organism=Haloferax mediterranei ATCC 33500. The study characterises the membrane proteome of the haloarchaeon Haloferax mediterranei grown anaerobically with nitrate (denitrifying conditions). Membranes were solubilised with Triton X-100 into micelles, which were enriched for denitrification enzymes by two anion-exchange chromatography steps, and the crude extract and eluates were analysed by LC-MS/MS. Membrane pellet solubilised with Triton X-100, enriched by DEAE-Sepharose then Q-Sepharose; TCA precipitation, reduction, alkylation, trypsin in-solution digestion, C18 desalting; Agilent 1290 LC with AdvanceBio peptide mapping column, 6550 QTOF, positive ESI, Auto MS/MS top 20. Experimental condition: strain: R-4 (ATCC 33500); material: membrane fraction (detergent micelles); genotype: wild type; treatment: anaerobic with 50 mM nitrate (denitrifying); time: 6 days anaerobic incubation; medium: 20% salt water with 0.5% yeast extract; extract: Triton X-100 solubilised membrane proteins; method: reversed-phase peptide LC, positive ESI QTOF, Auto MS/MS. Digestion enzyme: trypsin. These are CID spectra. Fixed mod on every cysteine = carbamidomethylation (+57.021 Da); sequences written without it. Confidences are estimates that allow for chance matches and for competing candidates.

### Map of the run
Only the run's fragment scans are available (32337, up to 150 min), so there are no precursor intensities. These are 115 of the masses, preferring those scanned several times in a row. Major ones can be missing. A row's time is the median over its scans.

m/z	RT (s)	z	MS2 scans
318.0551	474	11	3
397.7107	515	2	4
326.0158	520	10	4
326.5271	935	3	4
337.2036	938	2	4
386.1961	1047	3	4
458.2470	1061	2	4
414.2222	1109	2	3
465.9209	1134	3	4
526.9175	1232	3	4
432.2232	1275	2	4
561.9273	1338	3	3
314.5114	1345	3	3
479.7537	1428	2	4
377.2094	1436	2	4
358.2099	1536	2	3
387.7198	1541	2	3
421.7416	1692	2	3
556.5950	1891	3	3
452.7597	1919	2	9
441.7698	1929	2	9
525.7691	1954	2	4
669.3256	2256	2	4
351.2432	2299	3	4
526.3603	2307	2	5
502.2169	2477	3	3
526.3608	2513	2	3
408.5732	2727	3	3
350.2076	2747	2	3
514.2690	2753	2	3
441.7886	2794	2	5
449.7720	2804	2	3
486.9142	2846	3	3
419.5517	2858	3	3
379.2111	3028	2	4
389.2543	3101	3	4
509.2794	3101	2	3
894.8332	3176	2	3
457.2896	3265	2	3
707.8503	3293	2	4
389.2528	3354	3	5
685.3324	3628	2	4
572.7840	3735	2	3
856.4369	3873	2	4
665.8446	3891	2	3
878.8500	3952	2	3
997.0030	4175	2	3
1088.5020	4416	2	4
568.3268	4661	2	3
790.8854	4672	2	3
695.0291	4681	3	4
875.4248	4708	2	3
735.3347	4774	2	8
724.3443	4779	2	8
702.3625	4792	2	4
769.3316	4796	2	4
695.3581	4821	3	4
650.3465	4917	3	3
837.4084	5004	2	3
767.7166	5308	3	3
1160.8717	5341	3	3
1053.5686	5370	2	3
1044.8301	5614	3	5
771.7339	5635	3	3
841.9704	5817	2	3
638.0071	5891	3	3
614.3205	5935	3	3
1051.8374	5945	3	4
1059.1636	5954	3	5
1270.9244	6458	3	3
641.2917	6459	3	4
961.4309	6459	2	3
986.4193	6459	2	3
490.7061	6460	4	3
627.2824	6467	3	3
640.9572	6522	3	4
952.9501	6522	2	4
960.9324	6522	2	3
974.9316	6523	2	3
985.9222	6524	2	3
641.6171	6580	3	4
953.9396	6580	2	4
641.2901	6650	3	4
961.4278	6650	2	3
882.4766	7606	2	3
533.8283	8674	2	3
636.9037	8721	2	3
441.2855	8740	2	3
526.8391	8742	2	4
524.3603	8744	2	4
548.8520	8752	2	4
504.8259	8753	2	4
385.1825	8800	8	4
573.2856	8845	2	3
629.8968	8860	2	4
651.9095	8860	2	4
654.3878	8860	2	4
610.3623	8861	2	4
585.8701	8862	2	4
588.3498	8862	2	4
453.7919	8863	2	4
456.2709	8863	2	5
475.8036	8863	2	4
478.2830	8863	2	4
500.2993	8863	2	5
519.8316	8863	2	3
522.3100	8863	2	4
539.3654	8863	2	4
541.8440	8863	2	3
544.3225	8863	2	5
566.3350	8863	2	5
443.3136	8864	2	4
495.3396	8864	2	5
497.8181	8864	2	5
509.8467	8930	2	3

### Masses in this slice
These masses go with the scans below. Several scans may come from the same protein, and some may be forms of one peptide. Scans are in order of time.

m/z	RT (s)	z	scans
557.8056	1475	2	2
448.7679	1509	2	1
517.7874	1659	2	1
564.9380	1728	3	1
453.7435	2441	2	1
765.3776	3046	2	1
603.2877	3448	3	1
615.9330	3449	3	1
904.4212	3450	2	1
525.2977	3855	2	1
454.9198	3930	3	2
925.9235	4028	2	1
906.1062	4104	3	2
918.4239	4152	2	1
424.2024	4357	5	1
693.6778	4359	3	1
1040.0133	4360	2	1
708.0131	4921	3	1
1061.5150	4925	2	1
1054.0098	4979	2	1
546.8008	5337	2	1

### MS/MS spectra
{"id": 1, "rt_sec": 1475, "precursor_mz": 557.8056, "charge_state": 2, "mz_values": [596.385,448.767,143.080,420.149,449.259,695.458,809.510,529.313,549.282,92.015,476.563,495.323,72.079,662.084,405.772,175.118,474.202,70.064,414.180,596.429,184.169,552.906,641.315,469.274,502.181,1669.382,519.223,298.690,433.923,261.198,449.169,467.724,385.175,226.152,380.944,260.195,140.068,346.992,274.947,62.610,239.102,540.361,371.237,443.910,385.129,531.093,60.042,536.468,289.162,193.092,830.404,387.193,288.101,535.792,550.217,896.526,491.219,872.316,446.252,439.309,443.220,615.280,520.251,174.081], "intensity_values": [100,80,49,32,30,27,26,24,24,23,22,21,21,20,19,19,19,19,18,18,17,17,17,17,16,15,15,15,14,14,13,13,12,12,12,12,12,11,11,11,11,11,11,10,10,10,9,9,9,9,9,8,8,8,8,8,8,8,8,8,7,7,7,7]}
Hits: {"SMSNVPKPVR": 0.99}
From: ABC transporter substrate-binding protein (dppA, I3R0P6)
Fragment ions: 70.064 is immonium P; 72.079 is immonium V; 175.118 is y1; 288.101 is b3-18; 371.237 is y3; 420.149 is b4; 448.767 is y8^2+; 519.223 is b5; 549.282 is p-17^2+; 596.385 is y5; 695.458 is y6; 896.526 is y8

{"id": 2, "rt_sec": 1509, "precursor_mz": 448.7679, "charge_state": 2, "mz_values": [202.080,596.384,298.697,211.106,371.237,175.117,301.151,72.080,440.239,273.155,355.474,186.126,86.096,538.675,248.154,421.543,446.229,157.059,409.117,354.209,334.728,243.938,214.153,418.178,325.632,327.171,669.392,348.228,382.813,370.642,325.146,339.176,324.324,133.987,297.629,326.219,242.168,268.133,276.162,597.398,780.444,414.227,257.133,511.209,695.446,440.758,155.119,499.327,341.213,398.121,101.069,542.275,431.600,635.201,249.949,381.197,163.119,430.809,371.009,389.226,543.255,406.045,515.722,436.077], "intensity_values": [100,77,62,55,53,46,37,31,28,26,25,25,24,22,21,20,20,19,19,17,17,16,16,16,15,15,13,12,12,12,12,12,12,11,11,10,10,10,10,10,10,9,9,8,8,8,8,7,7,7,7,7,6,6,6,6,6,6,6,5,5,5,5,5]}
Relative to scan 1, the neutral mass is about 218.08 Da lighter. Shared peaks include that scan's y1, y3, y5 and y6. Moved by the same mass: that scan's b5 to 301.151 (b3 here).
Hits: {"SNVPKPVR": 0.95}
From: ABC transporter substrate-binding protein (dppA, I3R0P6)
Fragment ions: 72.080 is immonium V; 175.117 is y1; 202.080 is b2; 273.155 is a3; 298.697 is y5^2+; 301.151 is b3; 348.228 is y6^2+; 354.209 is y3-17; 371.237 is y3; 499.327 is y4; 596.384 is y5; 695.446 is y6

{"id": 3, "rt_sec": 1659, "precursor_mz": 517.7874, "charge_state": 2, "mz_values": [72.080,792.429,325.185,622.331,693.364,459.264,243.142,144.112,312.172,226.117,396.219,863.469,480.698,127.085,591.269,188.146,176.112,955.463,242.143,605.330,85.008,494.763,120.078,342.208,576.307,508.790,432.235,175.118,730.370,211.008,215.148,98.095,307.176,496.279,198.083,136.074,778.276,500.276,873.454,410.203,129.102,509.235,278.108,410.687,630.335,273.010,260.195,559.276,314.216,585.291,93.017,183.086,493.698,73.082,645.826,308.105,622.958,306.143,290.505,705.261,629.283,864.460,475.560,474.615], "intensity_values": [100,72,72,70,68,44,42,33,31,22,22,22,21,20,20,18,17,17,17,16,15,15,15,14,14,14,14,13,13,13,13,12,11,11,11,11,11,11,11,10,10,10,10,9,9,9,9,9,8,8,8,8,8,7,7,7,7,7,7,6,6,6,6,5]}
Hits: {"K(+43.01)AVAYAVNR": 0.85, "(+43.01)-KAVAYAVNR": 0.05}
These differ only in where the modification sits.
From: ABC transporter substrate-binding protein (dppA, I3R0P6)
Fragment ions (top candidate): 72.080 is immonium V; 73.082 is immonium V iso1; 136.074 is immonium Y; 144.112 is a1; 175.118 is y1; 215.148 is a2; 226.117 is b2-17; 243.142 is b2; 306.143 is internal-AYA; 314.216 is a3; 325.185 is b3-17; 342.208 is b3; 396.219 is b4-17; 432.235 is y8^2+; 459.264 is y4; 508.790 is p-18^2+; 559.276 is b5-17; 576.307 is b5; 622.331 is y5; 693.364 is y6; 792.429 is y7; 863.469 is y8

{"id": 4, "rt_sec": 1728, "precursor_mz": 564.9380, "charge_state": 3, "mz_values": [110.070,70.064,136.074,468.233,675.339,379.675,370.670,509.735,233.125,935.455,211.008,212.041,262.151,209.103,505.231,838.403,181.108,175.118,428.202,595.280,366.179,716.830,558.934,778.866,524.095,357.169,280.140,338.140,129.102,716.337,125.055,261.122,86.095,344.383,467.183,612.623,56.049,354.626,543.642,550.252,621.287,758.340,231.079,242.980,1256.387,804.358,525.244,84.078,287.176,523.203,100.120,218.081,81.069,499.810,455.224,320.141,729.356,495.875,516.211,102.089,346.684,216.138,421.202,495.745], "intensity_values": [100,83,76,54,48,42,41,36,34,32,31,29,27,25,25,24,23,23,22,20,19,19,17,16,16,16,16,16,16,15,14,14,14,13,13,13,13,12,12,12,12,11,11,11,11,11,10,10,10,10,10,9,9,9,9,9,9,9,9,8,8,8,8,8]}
Hits: {"HAEEKYPYGINESR": 0.99}
From: ABC transporter substrate-binding protein (dppA, I3R0P6)
Fragment ions: 70.064 is immonium P; 86.095 is immonium L/I; 110.070 is immonium H; 136.074 is immonium Y; 175.118 is y1; 181.108 is a2; 209.103 is b2; 261.122 is internal-YP; 262.151 is y2; 320.141 is b3-18; 338.140 is b3; 370.670 is b6-18^2+; 379.675 is b6^2+; 428.202 is b7^2+; 467.183 is b4; 468.233 is y8^2+; 505.231 is y4; 509.735 is b8^2+; 550.252 is internal-EEKY; 558.934 is p-18^3+; 595.280 is b5; 675.339 is y6; 716.337 is b12^2+; 758.340 is b6; 838.403 is y7; 935.455 is y8

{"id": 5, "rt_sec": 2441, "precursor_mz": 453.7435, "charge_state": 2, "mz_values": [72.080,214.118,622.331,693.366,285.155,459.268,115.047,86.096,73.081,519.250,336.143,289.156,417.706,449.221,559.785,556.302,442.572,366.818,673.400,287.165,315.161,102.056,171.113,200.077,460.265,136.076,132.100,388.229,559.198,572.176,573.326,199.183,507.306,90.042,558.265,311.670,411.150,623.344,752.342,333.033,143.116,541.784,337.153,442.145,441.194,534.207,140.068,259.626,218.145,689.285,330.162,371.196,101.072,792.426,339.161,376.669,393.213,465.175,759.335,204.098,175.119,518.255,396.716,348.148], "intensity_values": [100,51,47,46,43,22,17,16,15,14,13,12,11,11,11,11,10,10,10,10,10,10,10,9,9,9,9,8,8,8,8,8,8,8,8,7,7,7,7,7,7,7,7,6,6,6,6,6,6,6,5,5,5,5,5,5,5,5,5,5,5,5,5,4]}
Relative to scan 3, this peptide measures about 128.09 Da lighter. Recurring here: that scan's y1, y4, y5, y6 and y7. Moved by the same mass: that scan's b3 to 214.118 (b2 here).
Hits: {"(+43.01)-AVAYAVNR": 0.90}
From: ABC transporter substrate-binding protein (dppA, I3R0P6)
Fragment ions: 72.080 is immonium V; 136.076 is immonium Y; 143.116 is internal-VA-28; 171.113 is internal-VA; 175.119 is y1; 214.118 is b2; 285.155 is b3; 311.670 is y5^2+; 388.229 is y3; 396.716 is y7^2+; 459.268 is y4; 519.250 is b5; 622.331 is y5; 693.366 is y6; 792.426 is y7

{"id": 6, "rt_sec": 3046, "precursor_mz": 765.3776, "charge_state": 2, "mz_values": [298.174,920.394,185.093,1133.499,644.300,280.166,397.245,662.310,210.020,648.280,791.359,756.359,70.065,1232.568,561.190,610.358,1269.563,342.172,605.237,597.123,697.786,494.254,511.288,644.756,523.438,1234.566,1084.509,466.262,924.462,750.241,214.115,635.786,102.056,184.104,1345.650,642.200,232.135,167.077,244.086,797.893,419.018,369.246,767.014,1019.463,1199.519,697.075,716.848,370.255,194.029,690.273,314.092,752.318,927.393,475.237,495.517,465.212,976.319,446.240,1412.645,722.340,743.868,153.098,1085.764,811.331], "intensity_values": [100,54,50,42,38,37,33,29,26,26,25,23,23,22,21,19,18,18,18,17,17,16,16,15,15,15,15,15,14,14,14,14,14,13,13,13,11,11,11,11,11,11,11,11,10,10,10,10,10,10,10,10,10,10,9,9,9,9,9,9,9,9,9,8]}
Hits: {"PSLVNVEETDDVGR": 0.99}
From: ABC transporter substrate-binding protein (dppA, I3R0P6)
Fragment ions: 70.065 is immonium P; 102.056 is immonium E; 185.093 is b2; 280.166 is b3-18; 298.174 is b3; 397.245 is b4; 446.240 is y4; 494.254 is b5-17; 511.288 is b5; 610.358 is b6; 644.300 is y6-18; 662.310 is y6; 716.848 is y13^2+; 756.359 is p-18^2+; 791.359 is y7; 920.394 is y8; 1019.463 is y9; 1084.509 is b10; 1133.499 is y10; 1232.568 is y11; 1345.650 is y12

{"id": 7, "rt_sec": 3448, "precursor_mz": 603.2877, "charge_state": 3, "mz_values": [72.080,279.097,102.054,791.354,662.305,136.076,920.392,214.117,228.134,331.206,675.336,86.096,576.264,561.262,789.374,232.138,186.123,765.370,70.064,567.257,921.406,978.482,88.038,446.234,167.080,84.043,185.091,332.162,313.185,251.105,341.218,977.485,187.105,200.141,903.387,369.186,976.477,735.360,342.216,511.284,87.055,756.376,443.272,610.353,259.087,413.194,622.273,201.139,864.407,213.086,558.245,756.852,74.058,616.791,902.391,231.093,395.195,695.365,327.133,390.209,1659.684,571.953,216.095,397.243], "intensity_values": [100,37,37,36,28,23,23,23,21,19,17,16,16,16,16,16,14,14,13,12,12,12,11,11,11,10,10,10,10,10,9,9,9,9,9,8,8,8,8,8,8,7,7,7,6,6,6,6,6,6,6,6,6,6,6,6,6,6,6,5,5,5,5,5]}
Against scan 6, the neutral mass is about 278.10 Da heavier. The peaks in common include scan 6's y4, y6, y7 and y8. Shifted by that mass: scan 6's b3 to 576.264 (b5 here), b4 to 675.336 (b6 here), b5 to 789.374 (b7 here).
Hits: {"YDPSLVNVEETDDVGR": 0.90}
From: ABC transporter substrate-binding protein (dppA, I3R0P6)
Fragment ions: 70.064 is immonium P; 72.080 is immonium V; 74.058 is immonium T; 86.096 is immonium L/I; 87.055 is immonium N; 88.038 is immonium D; 102.054 is immonium E; 136.076 is immonium Y; 167.080 is internal-PS-18; 185.091 is internal-PS; 186.123 is internal-VN-28; 213.086 is internal-DP; 214.117 is internal-VN; 232.138 is y2; 251.105 is a2; 279.097 is b2; 313.185 is internal-VNV; 331.206 is y3; 397.243 is internal-PSLV; 446.234 is y4; 511.284 is internal-PSLVN; 558.245 is b5-18; 561.262 is y5; 567.257 is y10^2+; 576.264 is b5; 610.353 is internal-PSLVNV; 616.791 is y11^2+; 662.305 is y6; 675.336 is b6; 756.376 is y14-18^2+; 756.852 is y14-17^2+; 765.370 is y14^2+; 789.374 is b7; 791.354 is y7; 902.391 is y8-18; 920.392 is y8

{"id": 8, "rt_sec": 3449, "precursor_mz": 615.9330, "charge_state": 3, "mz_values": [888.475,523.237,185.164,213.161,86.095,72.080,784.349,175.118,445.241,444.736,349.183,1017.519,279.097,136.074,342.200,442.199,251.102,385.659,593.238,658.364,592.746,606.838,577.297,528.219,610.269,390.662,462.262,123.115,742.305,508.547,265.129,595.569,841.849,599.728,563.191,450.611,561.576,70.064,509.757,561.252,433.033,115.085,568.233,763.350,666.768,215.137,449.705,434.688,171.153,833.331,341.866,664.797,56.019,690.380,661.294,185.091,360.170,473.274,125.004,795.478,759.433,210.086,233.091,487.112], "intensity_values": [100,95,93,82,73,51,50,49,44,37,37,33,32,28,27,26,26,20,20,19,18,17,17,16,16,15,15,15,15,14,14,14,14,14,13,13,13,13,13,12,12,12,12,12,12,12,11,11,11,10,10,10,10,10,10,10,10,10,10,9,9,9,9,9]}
Hits: not identified

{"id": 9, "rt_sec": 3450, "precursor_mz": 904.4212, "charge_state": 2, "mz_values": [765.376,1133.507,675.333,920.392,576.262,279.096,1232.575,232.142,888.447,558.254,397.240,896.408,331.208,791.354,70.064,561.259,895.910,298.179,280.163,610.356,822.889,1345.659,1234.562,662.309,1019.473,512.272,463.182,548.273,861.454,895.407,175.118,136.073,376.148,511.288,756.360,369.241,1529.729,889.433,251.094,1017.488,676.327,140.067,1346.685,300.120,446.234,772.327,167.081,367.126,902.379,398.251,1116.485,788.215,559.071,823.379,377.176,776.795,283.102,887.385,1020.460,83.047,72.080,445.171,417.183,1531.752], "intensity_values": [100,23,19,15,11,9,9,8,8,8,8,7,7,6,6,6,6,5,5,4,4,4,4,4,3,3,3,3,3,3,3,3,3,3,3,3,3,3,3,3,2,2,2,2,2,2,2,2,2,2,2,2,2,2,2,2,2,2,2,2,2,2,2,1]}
The same neutral mass as scan 7, in a different charge state and at about the same time. Shared peaks include scan 7's y2, y3, y4, y5, y6, y7, y8 and y14^2+.
Hits: {"YDPSLVNVEETDDVGR": 0.99}
From: ABC transporter substrate-binding protein (dppA, I3R0P6)
Fragment ions: 70.064 is immonium P; 72.080 is immonium V; 136.073 is immonium Y; 175.118 is y1; 232.142 is y2; 279.096 is b2; 300.120 is internal-DPS; 331.208 is y3; 376.148 is b3; 445.171 is b4-18; 446.234 is y4; 463.182 is b4; 511.288 is internal-PSLVN; 548.273 is a5; 558.254 is b5-18; 561.259 is y5; 576.262 is b5; 610.356 is internal-PSLVNV; 662.309 is y6; 675.333 is b6; 756.360 is y14-18^2+; 765.376 is y14^2+; 791.354 is y7; 822.889 is y15^2+; 888.447 is b8; 895.407 is p-18^2+; 895.910 is p-17^2+; 896.408 is p-17^2+ iso1; 902.379 is y8-18; 920.392 is y8; 1017.488 is b9; 1019.473 is y9; 1116.485 is y10-17; 1133.507 is y10; 1232.575 is y11; 1345.659 is y12; 1529.729 is y14

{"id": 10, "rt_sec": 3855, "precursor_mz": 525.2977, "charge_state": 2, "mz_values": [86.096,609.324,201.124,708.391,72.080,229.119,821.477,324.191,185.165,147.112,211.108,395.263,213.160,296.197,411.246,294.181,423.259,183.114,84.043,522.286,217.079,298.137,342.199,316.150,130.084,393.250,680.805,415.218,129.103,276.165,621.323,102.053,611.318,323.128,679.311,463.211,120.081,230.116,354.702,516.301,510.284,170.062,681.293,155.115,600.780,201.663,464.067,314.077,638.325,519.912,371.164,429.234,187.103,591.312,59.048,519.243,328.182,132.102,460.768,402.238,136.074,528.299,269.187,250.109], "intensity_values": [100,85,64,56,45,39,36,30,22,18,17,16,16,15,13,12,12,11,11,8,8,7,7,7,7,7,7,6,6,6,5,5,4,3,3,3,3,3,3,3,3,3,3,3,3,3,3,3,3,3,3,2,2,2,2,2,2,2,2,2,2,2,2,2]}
Hits: {"EVIVSEVFK": 0.99}
From: ABC transporter substrate-binding protein (dppA, I3R0P6)
Fragment ions: 72.080 is immonium V; 84.043 is immonium E-18; 86.096 is immonium L/I; 102.053 is a1; 120.081 is immonium F; 129.103 is y1-18; 130.084 is y1-17; 147.112 is y1; 185.165 is internal-VI-28; 201.124 is a2; 211.108 is b2-18; 213.160 is internal-VI; 229.119 is b2; 294.181 is y2; 316.150 is internal-VSE; 324.191 is b3-18; 342.199 is b3; 354.702 is y6^2+; 393.250 is y3; 402.238 is y7-18^2+; 411.246 is y7^2+; 415.218 is internal-VSEV; 423.259 is b4-18; 429.234 is internal-IVSE; 460.768 is y8^2+; 510.284 is b5-18; 516.301 is p-18^2+; 522.286 is y4; 528.299 is b5; 591.312 is y5-18; 609.324 is y5; 708.391 is y6; 821.477 is y7

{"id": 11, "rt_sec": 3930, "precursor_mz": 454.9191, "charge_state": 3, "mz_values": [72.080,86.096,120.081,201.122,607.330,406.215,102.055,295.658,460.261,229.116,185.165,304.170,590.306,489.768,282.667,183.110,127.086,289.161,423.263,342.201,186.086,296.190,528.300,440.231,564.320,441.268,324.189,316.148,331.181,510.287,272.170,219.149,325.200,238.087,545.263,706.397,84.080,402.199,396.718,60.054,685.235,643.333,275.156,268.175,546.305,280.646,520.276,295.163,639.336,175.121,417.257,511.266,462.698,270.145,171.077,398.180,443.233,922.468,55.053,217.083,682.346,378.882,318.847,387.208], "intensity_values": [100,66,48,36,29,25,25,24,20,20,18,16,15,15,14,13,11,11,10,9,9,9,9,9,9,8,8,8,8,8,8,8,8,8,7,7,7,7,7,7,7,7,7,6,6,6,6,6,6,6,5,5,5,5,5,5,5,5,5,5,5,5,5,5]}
Compared with scan 10, this peptide measures about 313.15 Da heavier. Recurring here: that scan's b2, b3 and b5. Shifted by that mass, divided by the ion's charge: that scan's y1 to 460.261 (y3 here), y2 to 607.330 (y4 here), y3 to 706.397 (y5 here), y5 to 922.468 (y7 here), y6^2+ to 511.266 (y8^2+ here).
Hits: {"EVIVSEVFK(+43.01)NR": 0.90}
From: ABC transporter substrate-binding protein (dppA, I3R0P6)
Fragment ions: 72.080 is immonium V; 86.096 is immonium L/I; 102.055 is a1; 120.081 is immonium F; 175.121 is y1; 201.122 is a2; 217.083 is internal-SE; 229.116 is b2; 289.161 is y2; 295.658 is y4-17^2+; 304.170 is y4^2+; 316.148 is internal-VSE; 324.189 is b3-18; 342.201 is b3; 423.263 is b4-18; 441.268 is b4; 443.233 is y3-17; 460.261 is y3; 510.287 is b5-18; 511.266 is y8^2+; 528.300 is b5; 590.306 is y4-17; 607.330 is y4; 639.336 is b6-18; 706.397 is y5; 922.468 is y7

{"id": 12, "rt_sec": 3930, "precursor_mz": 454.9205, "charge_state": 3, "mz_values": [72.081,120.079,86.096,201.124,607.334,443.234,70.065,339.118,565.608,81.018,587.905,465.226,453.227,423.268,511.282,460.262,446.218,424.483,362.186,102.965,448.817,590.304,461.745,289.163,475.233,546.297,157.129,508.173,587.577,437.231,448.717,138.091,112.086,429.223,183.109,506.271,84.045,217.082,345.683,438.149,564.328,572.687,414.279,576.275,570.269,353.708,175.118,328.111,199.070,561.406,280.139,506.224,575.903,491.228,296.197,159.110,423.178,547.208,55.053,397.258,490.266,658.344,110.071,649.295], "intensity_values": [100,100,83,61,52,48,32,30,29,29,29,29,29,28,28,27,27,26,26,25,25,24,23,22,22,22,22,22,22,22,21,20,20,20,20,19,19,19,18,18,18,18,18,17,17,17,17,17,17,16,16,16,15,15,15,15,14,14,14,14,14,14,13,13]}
Same precursor as scan 11 and at about the same time. The peaks in common include that scan's y1, y2, y3 and y4.
Hits: {"EVIVSEVFK(+43.01)NR": 0.90}
From: ABC transporter substrate-binding protein (dppA, I3R0P6)
Fragment ions: 72.081 is immonium V; 84.045 is immonium E-18; 86.096 is immonium L/I; 120.079 is immonium F; 175.118 is y1; 201.124 is a2; 217.082 is internal-SE; 289.163 is y2; 353.708 is y5^2+; 423.268 is b4-18; 443.234 is y3-17; 453.227 is y7-17^2+; 460.262 is y3; 461.745 is y7^2+; 511.282 is y8^2+; 590.304 is y4-17; 607.334 is y4

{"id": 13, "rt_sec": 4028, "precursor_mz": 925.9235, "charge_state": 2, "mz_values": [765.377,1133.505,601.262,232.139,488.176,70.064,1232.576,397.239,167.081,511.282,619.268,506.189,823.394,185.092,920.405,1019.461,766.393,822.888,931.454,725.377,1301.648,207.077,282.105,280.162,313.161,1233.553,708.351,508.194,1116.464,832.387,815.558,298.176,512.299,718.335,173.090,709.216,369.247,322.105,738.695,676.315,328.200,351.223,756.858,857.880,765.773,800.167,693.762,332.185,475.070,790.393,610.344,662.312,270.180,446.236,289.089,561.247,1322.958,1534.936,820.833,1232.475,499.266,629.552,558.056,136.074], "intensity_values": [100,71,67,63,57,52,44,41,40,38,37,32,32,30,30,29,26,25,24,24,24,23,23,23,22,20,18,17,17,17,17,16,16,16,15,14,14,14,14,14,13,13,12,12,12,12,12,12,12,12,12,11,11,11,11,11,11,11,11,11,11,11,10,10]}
Relative to scan 7, the neutral mass is about 42.99 Da heavier. Shared peaks include scan 7's y2, y4, y6, y8 and y14^2+. Shifted by that mass: scan 7's b5 to 619.268, b6 to 718.335.
Hits: {"(+43.01)-YDPSLVNVEETDDVGR": 0.90}
From: ABC transporter substrate-binding protein (dppA, I3R0P6)
Fragment ions: 70.064 is immonium P; 136.074 is immonium Y; 167.081 is internal-PS-18; 185.092 is internal-PS; 207.077 is b1; 232.139 is y2; 298.176 is internal-PSL; 322.105 is b2; 446.236 is y4; 488.176 is b4-18; 506.189 is b4; 601.262 is b5-18; 619.268 is b5; 662.312 is y6; 718.335 is b6; 756.858 is y14-17^2+; 765.377 is y14^2+; 822.888 is y15^2+; 823.394 is y15^2+ iso1; 832.387 is b7; 920.405 is y8; 931.454 is b8; 1019.461 is y9; 1116.464 is y10-17; 1133.505 is y10; 1232.576 is y11

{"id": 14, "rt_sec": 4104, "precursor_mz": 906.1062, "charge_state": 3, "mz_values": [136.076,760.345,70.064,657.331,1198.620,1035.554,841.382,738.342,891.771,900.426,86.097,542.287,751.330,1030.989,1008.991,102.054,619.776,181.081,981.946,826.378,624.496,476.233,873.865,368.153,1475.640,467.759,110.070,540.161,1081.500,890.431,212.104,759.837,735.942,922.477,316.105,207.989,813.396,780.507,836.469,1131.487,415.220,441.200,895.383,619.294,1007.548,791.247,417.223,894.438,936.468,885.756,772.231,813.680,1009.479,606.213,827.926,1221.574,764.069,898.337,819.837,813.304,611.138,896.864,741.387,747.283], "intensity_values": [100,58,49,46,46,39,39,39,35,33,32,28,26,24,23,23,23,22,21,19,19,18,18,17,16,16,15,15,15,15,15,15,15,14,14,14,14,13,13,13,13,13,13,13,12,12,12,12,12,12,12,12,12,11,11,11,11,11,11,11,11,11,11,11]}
Hits: no confident match

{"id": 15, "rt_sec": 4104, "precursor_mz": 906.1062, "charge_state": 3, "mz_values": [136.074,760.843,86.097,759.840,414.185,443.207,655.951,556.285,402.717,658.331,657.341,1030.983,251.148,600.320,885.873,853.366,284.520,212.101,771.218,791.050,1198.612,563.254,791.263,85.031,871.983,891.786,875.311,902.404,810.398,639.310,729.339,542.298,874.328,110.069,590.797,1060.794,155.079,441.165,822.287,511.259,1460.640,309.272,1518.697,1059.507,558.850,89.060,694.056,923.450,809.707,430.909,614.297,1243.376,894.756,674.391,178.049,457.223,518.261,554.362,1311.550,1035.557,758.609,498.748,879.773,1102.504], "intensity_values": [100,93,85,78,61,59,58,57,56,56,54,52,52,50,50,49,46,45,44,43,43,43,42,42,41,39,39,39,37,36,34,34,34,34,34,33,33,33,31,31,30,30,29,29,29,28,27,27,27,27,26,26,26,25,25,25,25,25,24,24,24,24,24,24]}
Hits: {"SAFHLTPPAIYPGGSSAYDK(+43.01)HAEEK": 0.20, "SAFHLTPPAIYPGGSSAYDKHAEEK(+43.01)": 0.15}
These differ only in where the modification sits.
From: ABC transporter substrate-binding protein (dppA, I3R0P6), if the peptide is right
Fragment ions (top candidate): 86.097 is immonium L/I; 110.069 is immonium H; 136.074 is immonium Y; 212.101 is internal-PGG; 443.207 is b4; 542.298 is internal-PPAIY; 556.285 is b5; 590.797 is b11-18^2+; 639.310 is b6-18; 657.341 is b6; 759.840 is y14^2+; 1035.557 is b10; 1198.612 is b11; 1518.697 is y14

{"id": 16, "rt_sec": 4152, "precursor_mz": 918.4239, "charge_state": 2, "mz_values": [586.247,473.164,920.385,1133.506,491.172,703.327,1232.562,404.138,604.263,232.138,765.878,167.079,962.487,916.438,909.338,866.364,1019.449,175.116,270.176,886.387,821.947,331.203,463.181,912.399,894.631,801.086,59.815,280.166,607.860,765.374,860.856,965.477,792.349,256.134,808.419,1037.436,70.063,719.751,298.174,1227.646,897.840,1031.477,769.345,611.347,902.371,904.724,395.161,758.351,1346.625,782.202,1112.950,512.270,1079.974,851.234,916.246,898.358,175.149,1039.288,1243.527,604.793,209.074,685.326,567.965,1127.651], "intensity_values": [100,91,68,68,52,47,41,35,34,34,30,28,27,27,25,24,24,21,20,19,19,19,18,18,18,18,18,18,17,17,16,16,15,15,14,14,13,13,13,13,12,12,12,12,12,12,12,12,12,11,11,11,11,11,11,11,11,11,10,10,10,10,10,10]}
Relative to scan 7, the neutral mass is about 27.99 Da heavier. Recurring here: that scan's y2, y3, y8 and y14^2+. Shifted by that mass: that scan's b5 to 604.263, b6 to 703.327.
Hits: {"(+27.99)-YDPSLVNVEETDDVGR": 0.90}
From: ABC transporter substrate-binding protein (dppA, I3R0P6)
Fragment ions: 70.063 is immonium P; 175.116 is y1; 232.138 is y2; 298.174 is internal-PSL; 331.203 is y3; 404.138 is b3; 473.164 is b4-18; 491.172 is b4; 586.247 is b5-18; 604.263 is b5; 685.326 is b6-18; 703.327 is b6; 765.374 is y14^2+; 765.878 is y14^2+ iso1; 902.371 is y8-18; 916.438 is b8; 920.385 is y8; 1019.449 is y9; 1133.506 is y10; 1232.562 is y11

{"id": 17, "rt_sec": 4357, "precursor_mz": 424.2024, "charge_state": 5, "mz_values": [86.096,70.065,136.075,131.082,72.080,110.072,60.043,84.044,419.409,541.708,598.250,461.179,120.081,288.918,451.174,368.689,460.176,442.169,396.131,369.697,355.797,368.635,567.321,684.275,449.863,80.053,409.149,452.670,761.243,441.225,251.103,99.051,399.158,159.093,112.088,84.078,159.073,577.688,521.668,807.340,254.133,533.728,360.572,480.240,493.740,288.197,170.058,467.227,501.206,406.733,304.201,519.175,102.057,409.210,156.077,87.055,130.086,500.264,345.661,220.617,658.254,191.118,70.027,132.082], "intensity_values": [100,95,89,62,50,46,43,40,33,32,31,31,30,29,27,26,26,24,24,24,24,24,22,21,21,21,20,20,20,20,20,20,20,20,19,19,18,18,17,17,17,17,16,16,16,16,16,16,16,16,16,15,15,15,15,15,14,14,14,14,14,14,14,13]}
Hits: unknown

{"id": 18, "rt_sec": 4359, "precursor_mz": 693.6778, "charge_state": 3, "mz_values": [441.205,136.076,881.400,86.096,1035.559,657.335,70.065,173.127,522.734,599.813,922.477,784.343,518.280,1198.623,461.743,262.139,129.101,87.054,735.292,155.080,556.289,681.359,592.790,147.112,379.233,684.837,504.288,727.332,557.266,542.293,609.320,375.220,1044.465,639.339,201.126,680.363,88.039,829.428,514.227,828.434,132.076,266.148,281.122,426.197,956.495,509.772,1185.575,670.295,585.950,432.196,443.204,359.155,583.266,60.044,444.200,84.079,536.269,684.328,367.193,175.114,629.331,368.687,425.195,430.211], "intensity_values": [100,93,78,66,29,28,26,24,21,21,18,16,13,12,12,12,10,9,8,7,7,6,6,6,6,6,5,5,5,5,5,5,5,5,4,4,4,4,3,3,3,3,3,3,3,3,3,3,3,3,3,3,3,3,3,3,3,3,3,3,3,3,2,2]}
Hits: {"SAFHLTPPAIYPGGSSAYDK": 0.99}
From: ABC transporter substrate-binding protein (dppA, I3R0P6)
Fragment ions: 60.044 is a1; 70.065 is immonium P; 86.096 is immonium L/I; 88.039 is immonium D; 129.101 is y1-18; 136.076 is immonium Y; 147.112 is y1; 155.080 is internal-PG; 262.139 is y2; 266.148 is internal-PPA; 368.687 is b7-18^2+; 379.233 is internal-PPAI; 425.195 is y3; 432.196 is y9-18^2+; 441.205 is y9^2+; 443.204 is b4; 461.743 is b9^2+; 514.227 is y10-17^2+; 518.280 is b10^2+; 522.734 is y10^2+; 542.293 is internal-PPAIY; 556.289 is b5; 583.266 is y5; 599.813 is b11^2+; 639.339 is b12-18^2+; 657.335 is b6; 670.295 is y6; 727.332 is y7; 784.343 is y8; 881.400 is y9; 922.477 is b9; 1035.559 is b10; 1044.465 is y10; 1198.623 is b11

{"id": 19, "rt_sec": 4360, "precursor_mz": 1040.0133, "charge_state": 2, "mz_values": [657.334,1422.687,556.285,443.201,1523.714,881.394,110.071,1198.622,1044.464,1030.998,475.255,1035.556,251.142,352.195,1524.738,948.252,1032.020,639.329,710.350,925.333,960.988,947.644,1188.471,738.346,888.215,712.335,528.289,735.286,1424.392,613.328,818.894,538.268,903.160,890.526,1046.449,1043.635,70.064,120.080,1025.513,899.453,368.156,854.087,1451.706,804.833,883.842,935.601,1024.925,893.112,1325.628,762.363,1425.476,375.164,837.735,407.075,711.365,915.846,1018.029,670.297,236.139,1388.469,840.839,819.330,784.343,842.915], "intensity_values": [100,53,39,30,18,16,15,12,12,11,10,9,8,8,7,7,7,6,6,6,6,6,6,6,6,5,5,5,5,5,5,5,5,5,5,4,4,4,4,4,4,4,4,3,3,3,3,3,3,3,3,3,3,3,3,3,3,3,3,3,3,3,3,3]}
The same neutral mass as scan 18, in a different charge state and at about the same time. Shared peaks include scan 18's b5, b6, b10, b11, y6, y8, y9 and y10.
Hits: {"SAFHLTPPAIYPGGSSAYDK": 0.90}
From: ABC transporter substrate-binding protein (dppA, I3R0P6)
Fragment ions: 70.064 is immonium P; 110.071 is immonium H; 120.080 is immonium F; 352.195 is internal-HLT; 375.164 is internal-YPGG; 443.201 is b4; 528.289 is a5; 538.268 is b5-18; 556.285 is b5; 639.329 is b6-18; 657.334 is b6; 670.297 is y6; 762.363 is y15^2+; 784.343 is y8; 818.894 is b17-18^2+; 881.394 is y9; 960.988 is y18^2+; 1030.998 is p-18^2+; 1035.556 is b10; 1044.464 is y10; 1198.622 is b11; 1325.628 is y13; 1422.687 is y14; 1523.714 is y15

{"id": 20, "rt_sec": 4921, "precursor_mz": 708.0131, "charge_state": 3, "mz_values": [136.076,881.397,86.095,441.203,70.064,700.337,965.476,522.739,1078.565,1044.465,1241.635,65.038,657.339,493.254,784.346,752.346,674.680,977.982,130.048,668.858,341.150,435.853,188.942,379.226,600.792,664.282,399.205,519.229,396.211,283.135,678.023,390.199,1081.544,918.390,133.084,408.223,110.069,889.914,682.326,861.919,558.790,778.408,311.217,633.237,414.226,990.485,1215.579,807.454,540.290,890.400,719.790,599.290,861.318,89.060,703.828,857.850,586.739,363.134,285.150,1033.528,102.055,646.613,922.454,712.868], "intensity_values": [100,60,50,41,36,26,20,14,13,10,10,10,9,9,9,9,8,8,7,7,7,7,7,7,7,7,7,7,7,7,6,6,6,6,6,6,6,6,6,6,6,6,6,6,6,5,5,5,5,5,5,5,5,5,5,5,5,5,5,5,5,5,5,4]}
Hits: unknown

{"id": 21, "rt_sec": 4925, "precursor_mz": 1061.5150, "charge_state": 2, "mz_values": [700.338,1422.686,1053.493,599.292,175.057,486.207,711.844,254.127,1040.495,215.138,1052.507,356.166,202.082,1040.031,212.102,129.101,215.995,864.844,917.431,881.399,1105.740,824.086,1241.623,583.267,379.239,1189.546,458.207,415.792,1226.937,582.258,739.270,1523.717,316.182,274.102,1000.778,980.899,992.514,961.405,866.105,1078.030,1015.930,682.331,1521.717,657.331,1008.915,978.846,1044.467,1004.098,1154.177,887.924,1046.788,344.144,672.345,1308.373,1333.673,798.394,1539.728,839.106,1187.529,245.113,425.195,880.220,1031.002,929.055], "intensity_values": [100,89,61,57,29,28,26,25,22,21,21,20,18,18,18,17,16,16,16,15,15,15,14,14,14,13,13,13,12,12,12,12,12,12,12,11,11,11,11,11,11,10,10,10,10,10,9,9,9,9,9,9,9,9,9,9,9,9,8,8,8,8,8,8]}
Hits: {"(+43.01)-SAFHLTPPAIYPGGSSAYDK": 0.35}
From: ABC transporter substrate-binding protein (dppA, I3R0P6), if the peptide is right
Fragment ions: 129.101 is y1-18; 202.082 is b2; 212.102 is internal-PGG; 245.113 is y2-17; 425.195 is y3; 486.207 is b4; 583.267 is y5; 599.292 is b5; 672.345 is a6; 682.331 is b6-18; 700.338 is b6; 711.844 is y14^2+; 881.399 is y9; 1044.467 is y10; 1052.507 is p-18^2+; 1241.623 is b11; 1422.686 is y14; 1521.717 is b15-18; 1523.717 is y15; 1539.728 is b15

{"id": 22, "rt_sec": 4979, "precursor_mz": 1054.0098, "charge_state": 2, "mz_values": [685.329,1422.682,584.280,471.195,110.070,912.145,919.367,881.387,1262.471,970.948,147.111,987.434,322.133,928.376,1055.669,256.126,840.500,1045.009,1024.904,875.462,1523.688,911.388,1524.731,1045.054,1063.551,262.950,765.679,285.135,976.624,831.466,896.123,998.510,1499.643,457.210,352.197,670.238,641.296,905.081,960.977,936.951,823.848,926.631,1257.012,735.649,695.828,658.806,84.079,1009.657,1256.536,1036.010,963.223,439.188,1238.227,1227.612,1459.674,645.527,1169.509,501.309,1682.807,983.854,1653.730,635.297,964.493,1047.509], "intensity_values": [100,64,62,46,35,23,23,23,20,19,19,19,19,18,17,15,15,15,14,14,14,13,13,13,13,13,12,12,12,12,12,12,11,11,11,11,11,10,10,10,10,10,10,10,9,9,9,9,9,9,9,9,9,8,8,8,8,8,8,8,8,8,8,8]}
Hits: {"(+27.99)-SAFHLTPPAIYPGGSSAYDK": 0.20, "S(+27.99)AFHLTPPAIYPGGSSAYDK": 0.20}
These differ only in where the modification sits.
From: ABC transporter substrate-binding protein (dppA, I3R0P6), if the peptide is right
Fragment ions (top candidate): 84.079 is immonium K-17; 110.070 is immonium H; 147.111 is y1; 352.197 is internal-HLT; 471.195 is b4; 584.280 is b5; 685.329 is b6; 881.387 is y9; 960.977 is y18^2+; 1045.009 is p-18^2+; 1063.551 is b10; 1422.682 is y14; 1524.731 is b15; 1682.807 is b17

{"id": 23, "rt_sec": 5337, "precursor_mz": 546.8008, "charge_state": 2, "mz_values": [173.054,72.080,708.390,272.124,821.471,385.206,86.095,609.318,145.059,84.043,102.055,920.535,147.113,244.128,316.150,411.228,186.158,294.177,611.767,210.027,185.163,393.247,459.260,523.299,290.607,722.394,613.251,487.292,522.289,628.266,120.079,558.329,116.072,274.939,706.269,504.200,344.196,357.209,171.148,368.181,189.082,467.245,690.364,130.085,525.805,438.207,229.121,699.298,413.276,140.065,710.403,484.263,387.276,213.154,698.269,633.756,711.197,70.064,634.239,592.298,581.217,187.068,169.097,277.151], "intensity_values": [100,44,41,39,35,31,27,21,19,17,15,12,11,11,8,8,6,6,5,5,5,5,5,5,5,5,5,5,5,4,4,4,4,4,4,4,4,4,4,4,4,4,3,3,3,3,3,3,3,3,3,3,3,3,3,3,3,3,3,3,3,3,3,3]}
Relative to scan 10, this peptide measures about 43.01 Da heavier. Recurring here: scan 10's y1, y2, y3, y4, y5, y6 and y7. Moved by the same mass: scan 10's b2 to 272.124, b3 to 385.206.
Hits: {"(+43.01)-EVIVSEVFK": 0.90}
From: ABC transporter substrate-binding protein (dppA, I3R0P6)
Fragment ions: 72.080 is immonium V; 84.043 is immonium E-18; 86.095 is immonium L/I; 102.055 is immonium E; 120.079 is immonium F; 130.085 is y1-17; 145.059 is a1; 147.113 is y1; 173.054 is b1; 244.128 is a2; 272.124 is b2; 277.151 is y2-17; 294.177 is y2; 316.150 is internal-VSE; 357.209 is a3; 385.206 is b3; 393.247 is y3; 522.289 is y4; 592.298 is y5-17; 609.318 is y5; 708.390 is y6; 821.471 is y7; 920.535 is y8

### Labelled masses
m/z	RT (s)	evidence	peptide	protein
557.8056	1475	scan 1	SMSNVPKPVR	dppA
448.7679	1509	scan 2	SNVPKPVR	dppA
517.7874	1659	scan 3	K(+43.01)AVAYAVNR (site uncertain)	dppA
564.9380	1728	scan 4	HAEEKYPYGINESR	dppA
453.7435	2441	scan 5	(+43.01)-AVAYAVNR	dppA
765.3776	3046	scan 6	PSLVNVEETDDVGR	dppA
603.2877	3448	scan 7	YDPSLVNVEETDDVGR	dppA
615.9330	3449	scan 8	unknown	-
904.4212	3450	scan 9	YDPSLVNVEETDDVGR	dppA
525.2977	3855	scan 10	EVIVSEVFK	dppA
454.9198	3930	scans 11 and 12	EVIVSEVFK(+43.01)NR	dppA
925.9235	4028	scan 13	(+43.01)-YDPSLVNVEETDDVGR	dppA
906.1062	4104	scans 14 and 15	SAFHLTPPAIYPGGSSAYDK(+43.01)HAEEK (only a guess)	dppA, if the peptide is right
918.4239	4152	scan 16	(+27.99)-YDPSLVNVEETDDVGR	dppA
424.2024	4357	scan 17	unknown	-
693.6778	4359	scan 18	SAFHLTPPAIYPGGSSAYDK	dppA
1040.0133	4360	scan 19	SAFHLTPPAIYPGGSSAYDK	dppA
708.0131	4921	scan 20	unknown	-
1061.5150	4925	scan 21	(+43.01)-SAFHLTPPAIYPGGSSAYDK (only a guess)	dppA, if the peptide is right
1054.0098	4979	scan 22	(+27.99)-SAFHLTPPAIYPGGSSAYDK (only a guess)	dppA, if the peptide is right
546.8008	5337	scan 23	(+43.01)-EVIVSEVFK	dppA

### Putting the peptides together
- Scans 1, 2, 3, 4, 5, 6, 7, 9, 10, 11, 12, 13, 16, 18, 19 and 23: 10 peptides of ABC transporter substrate-binding protein (dppA, I3R0P6). These scans cover residues 308-323, 353-382 and 385-418 of its 615 residues. Scans 15, 21 and 22 may belong here too.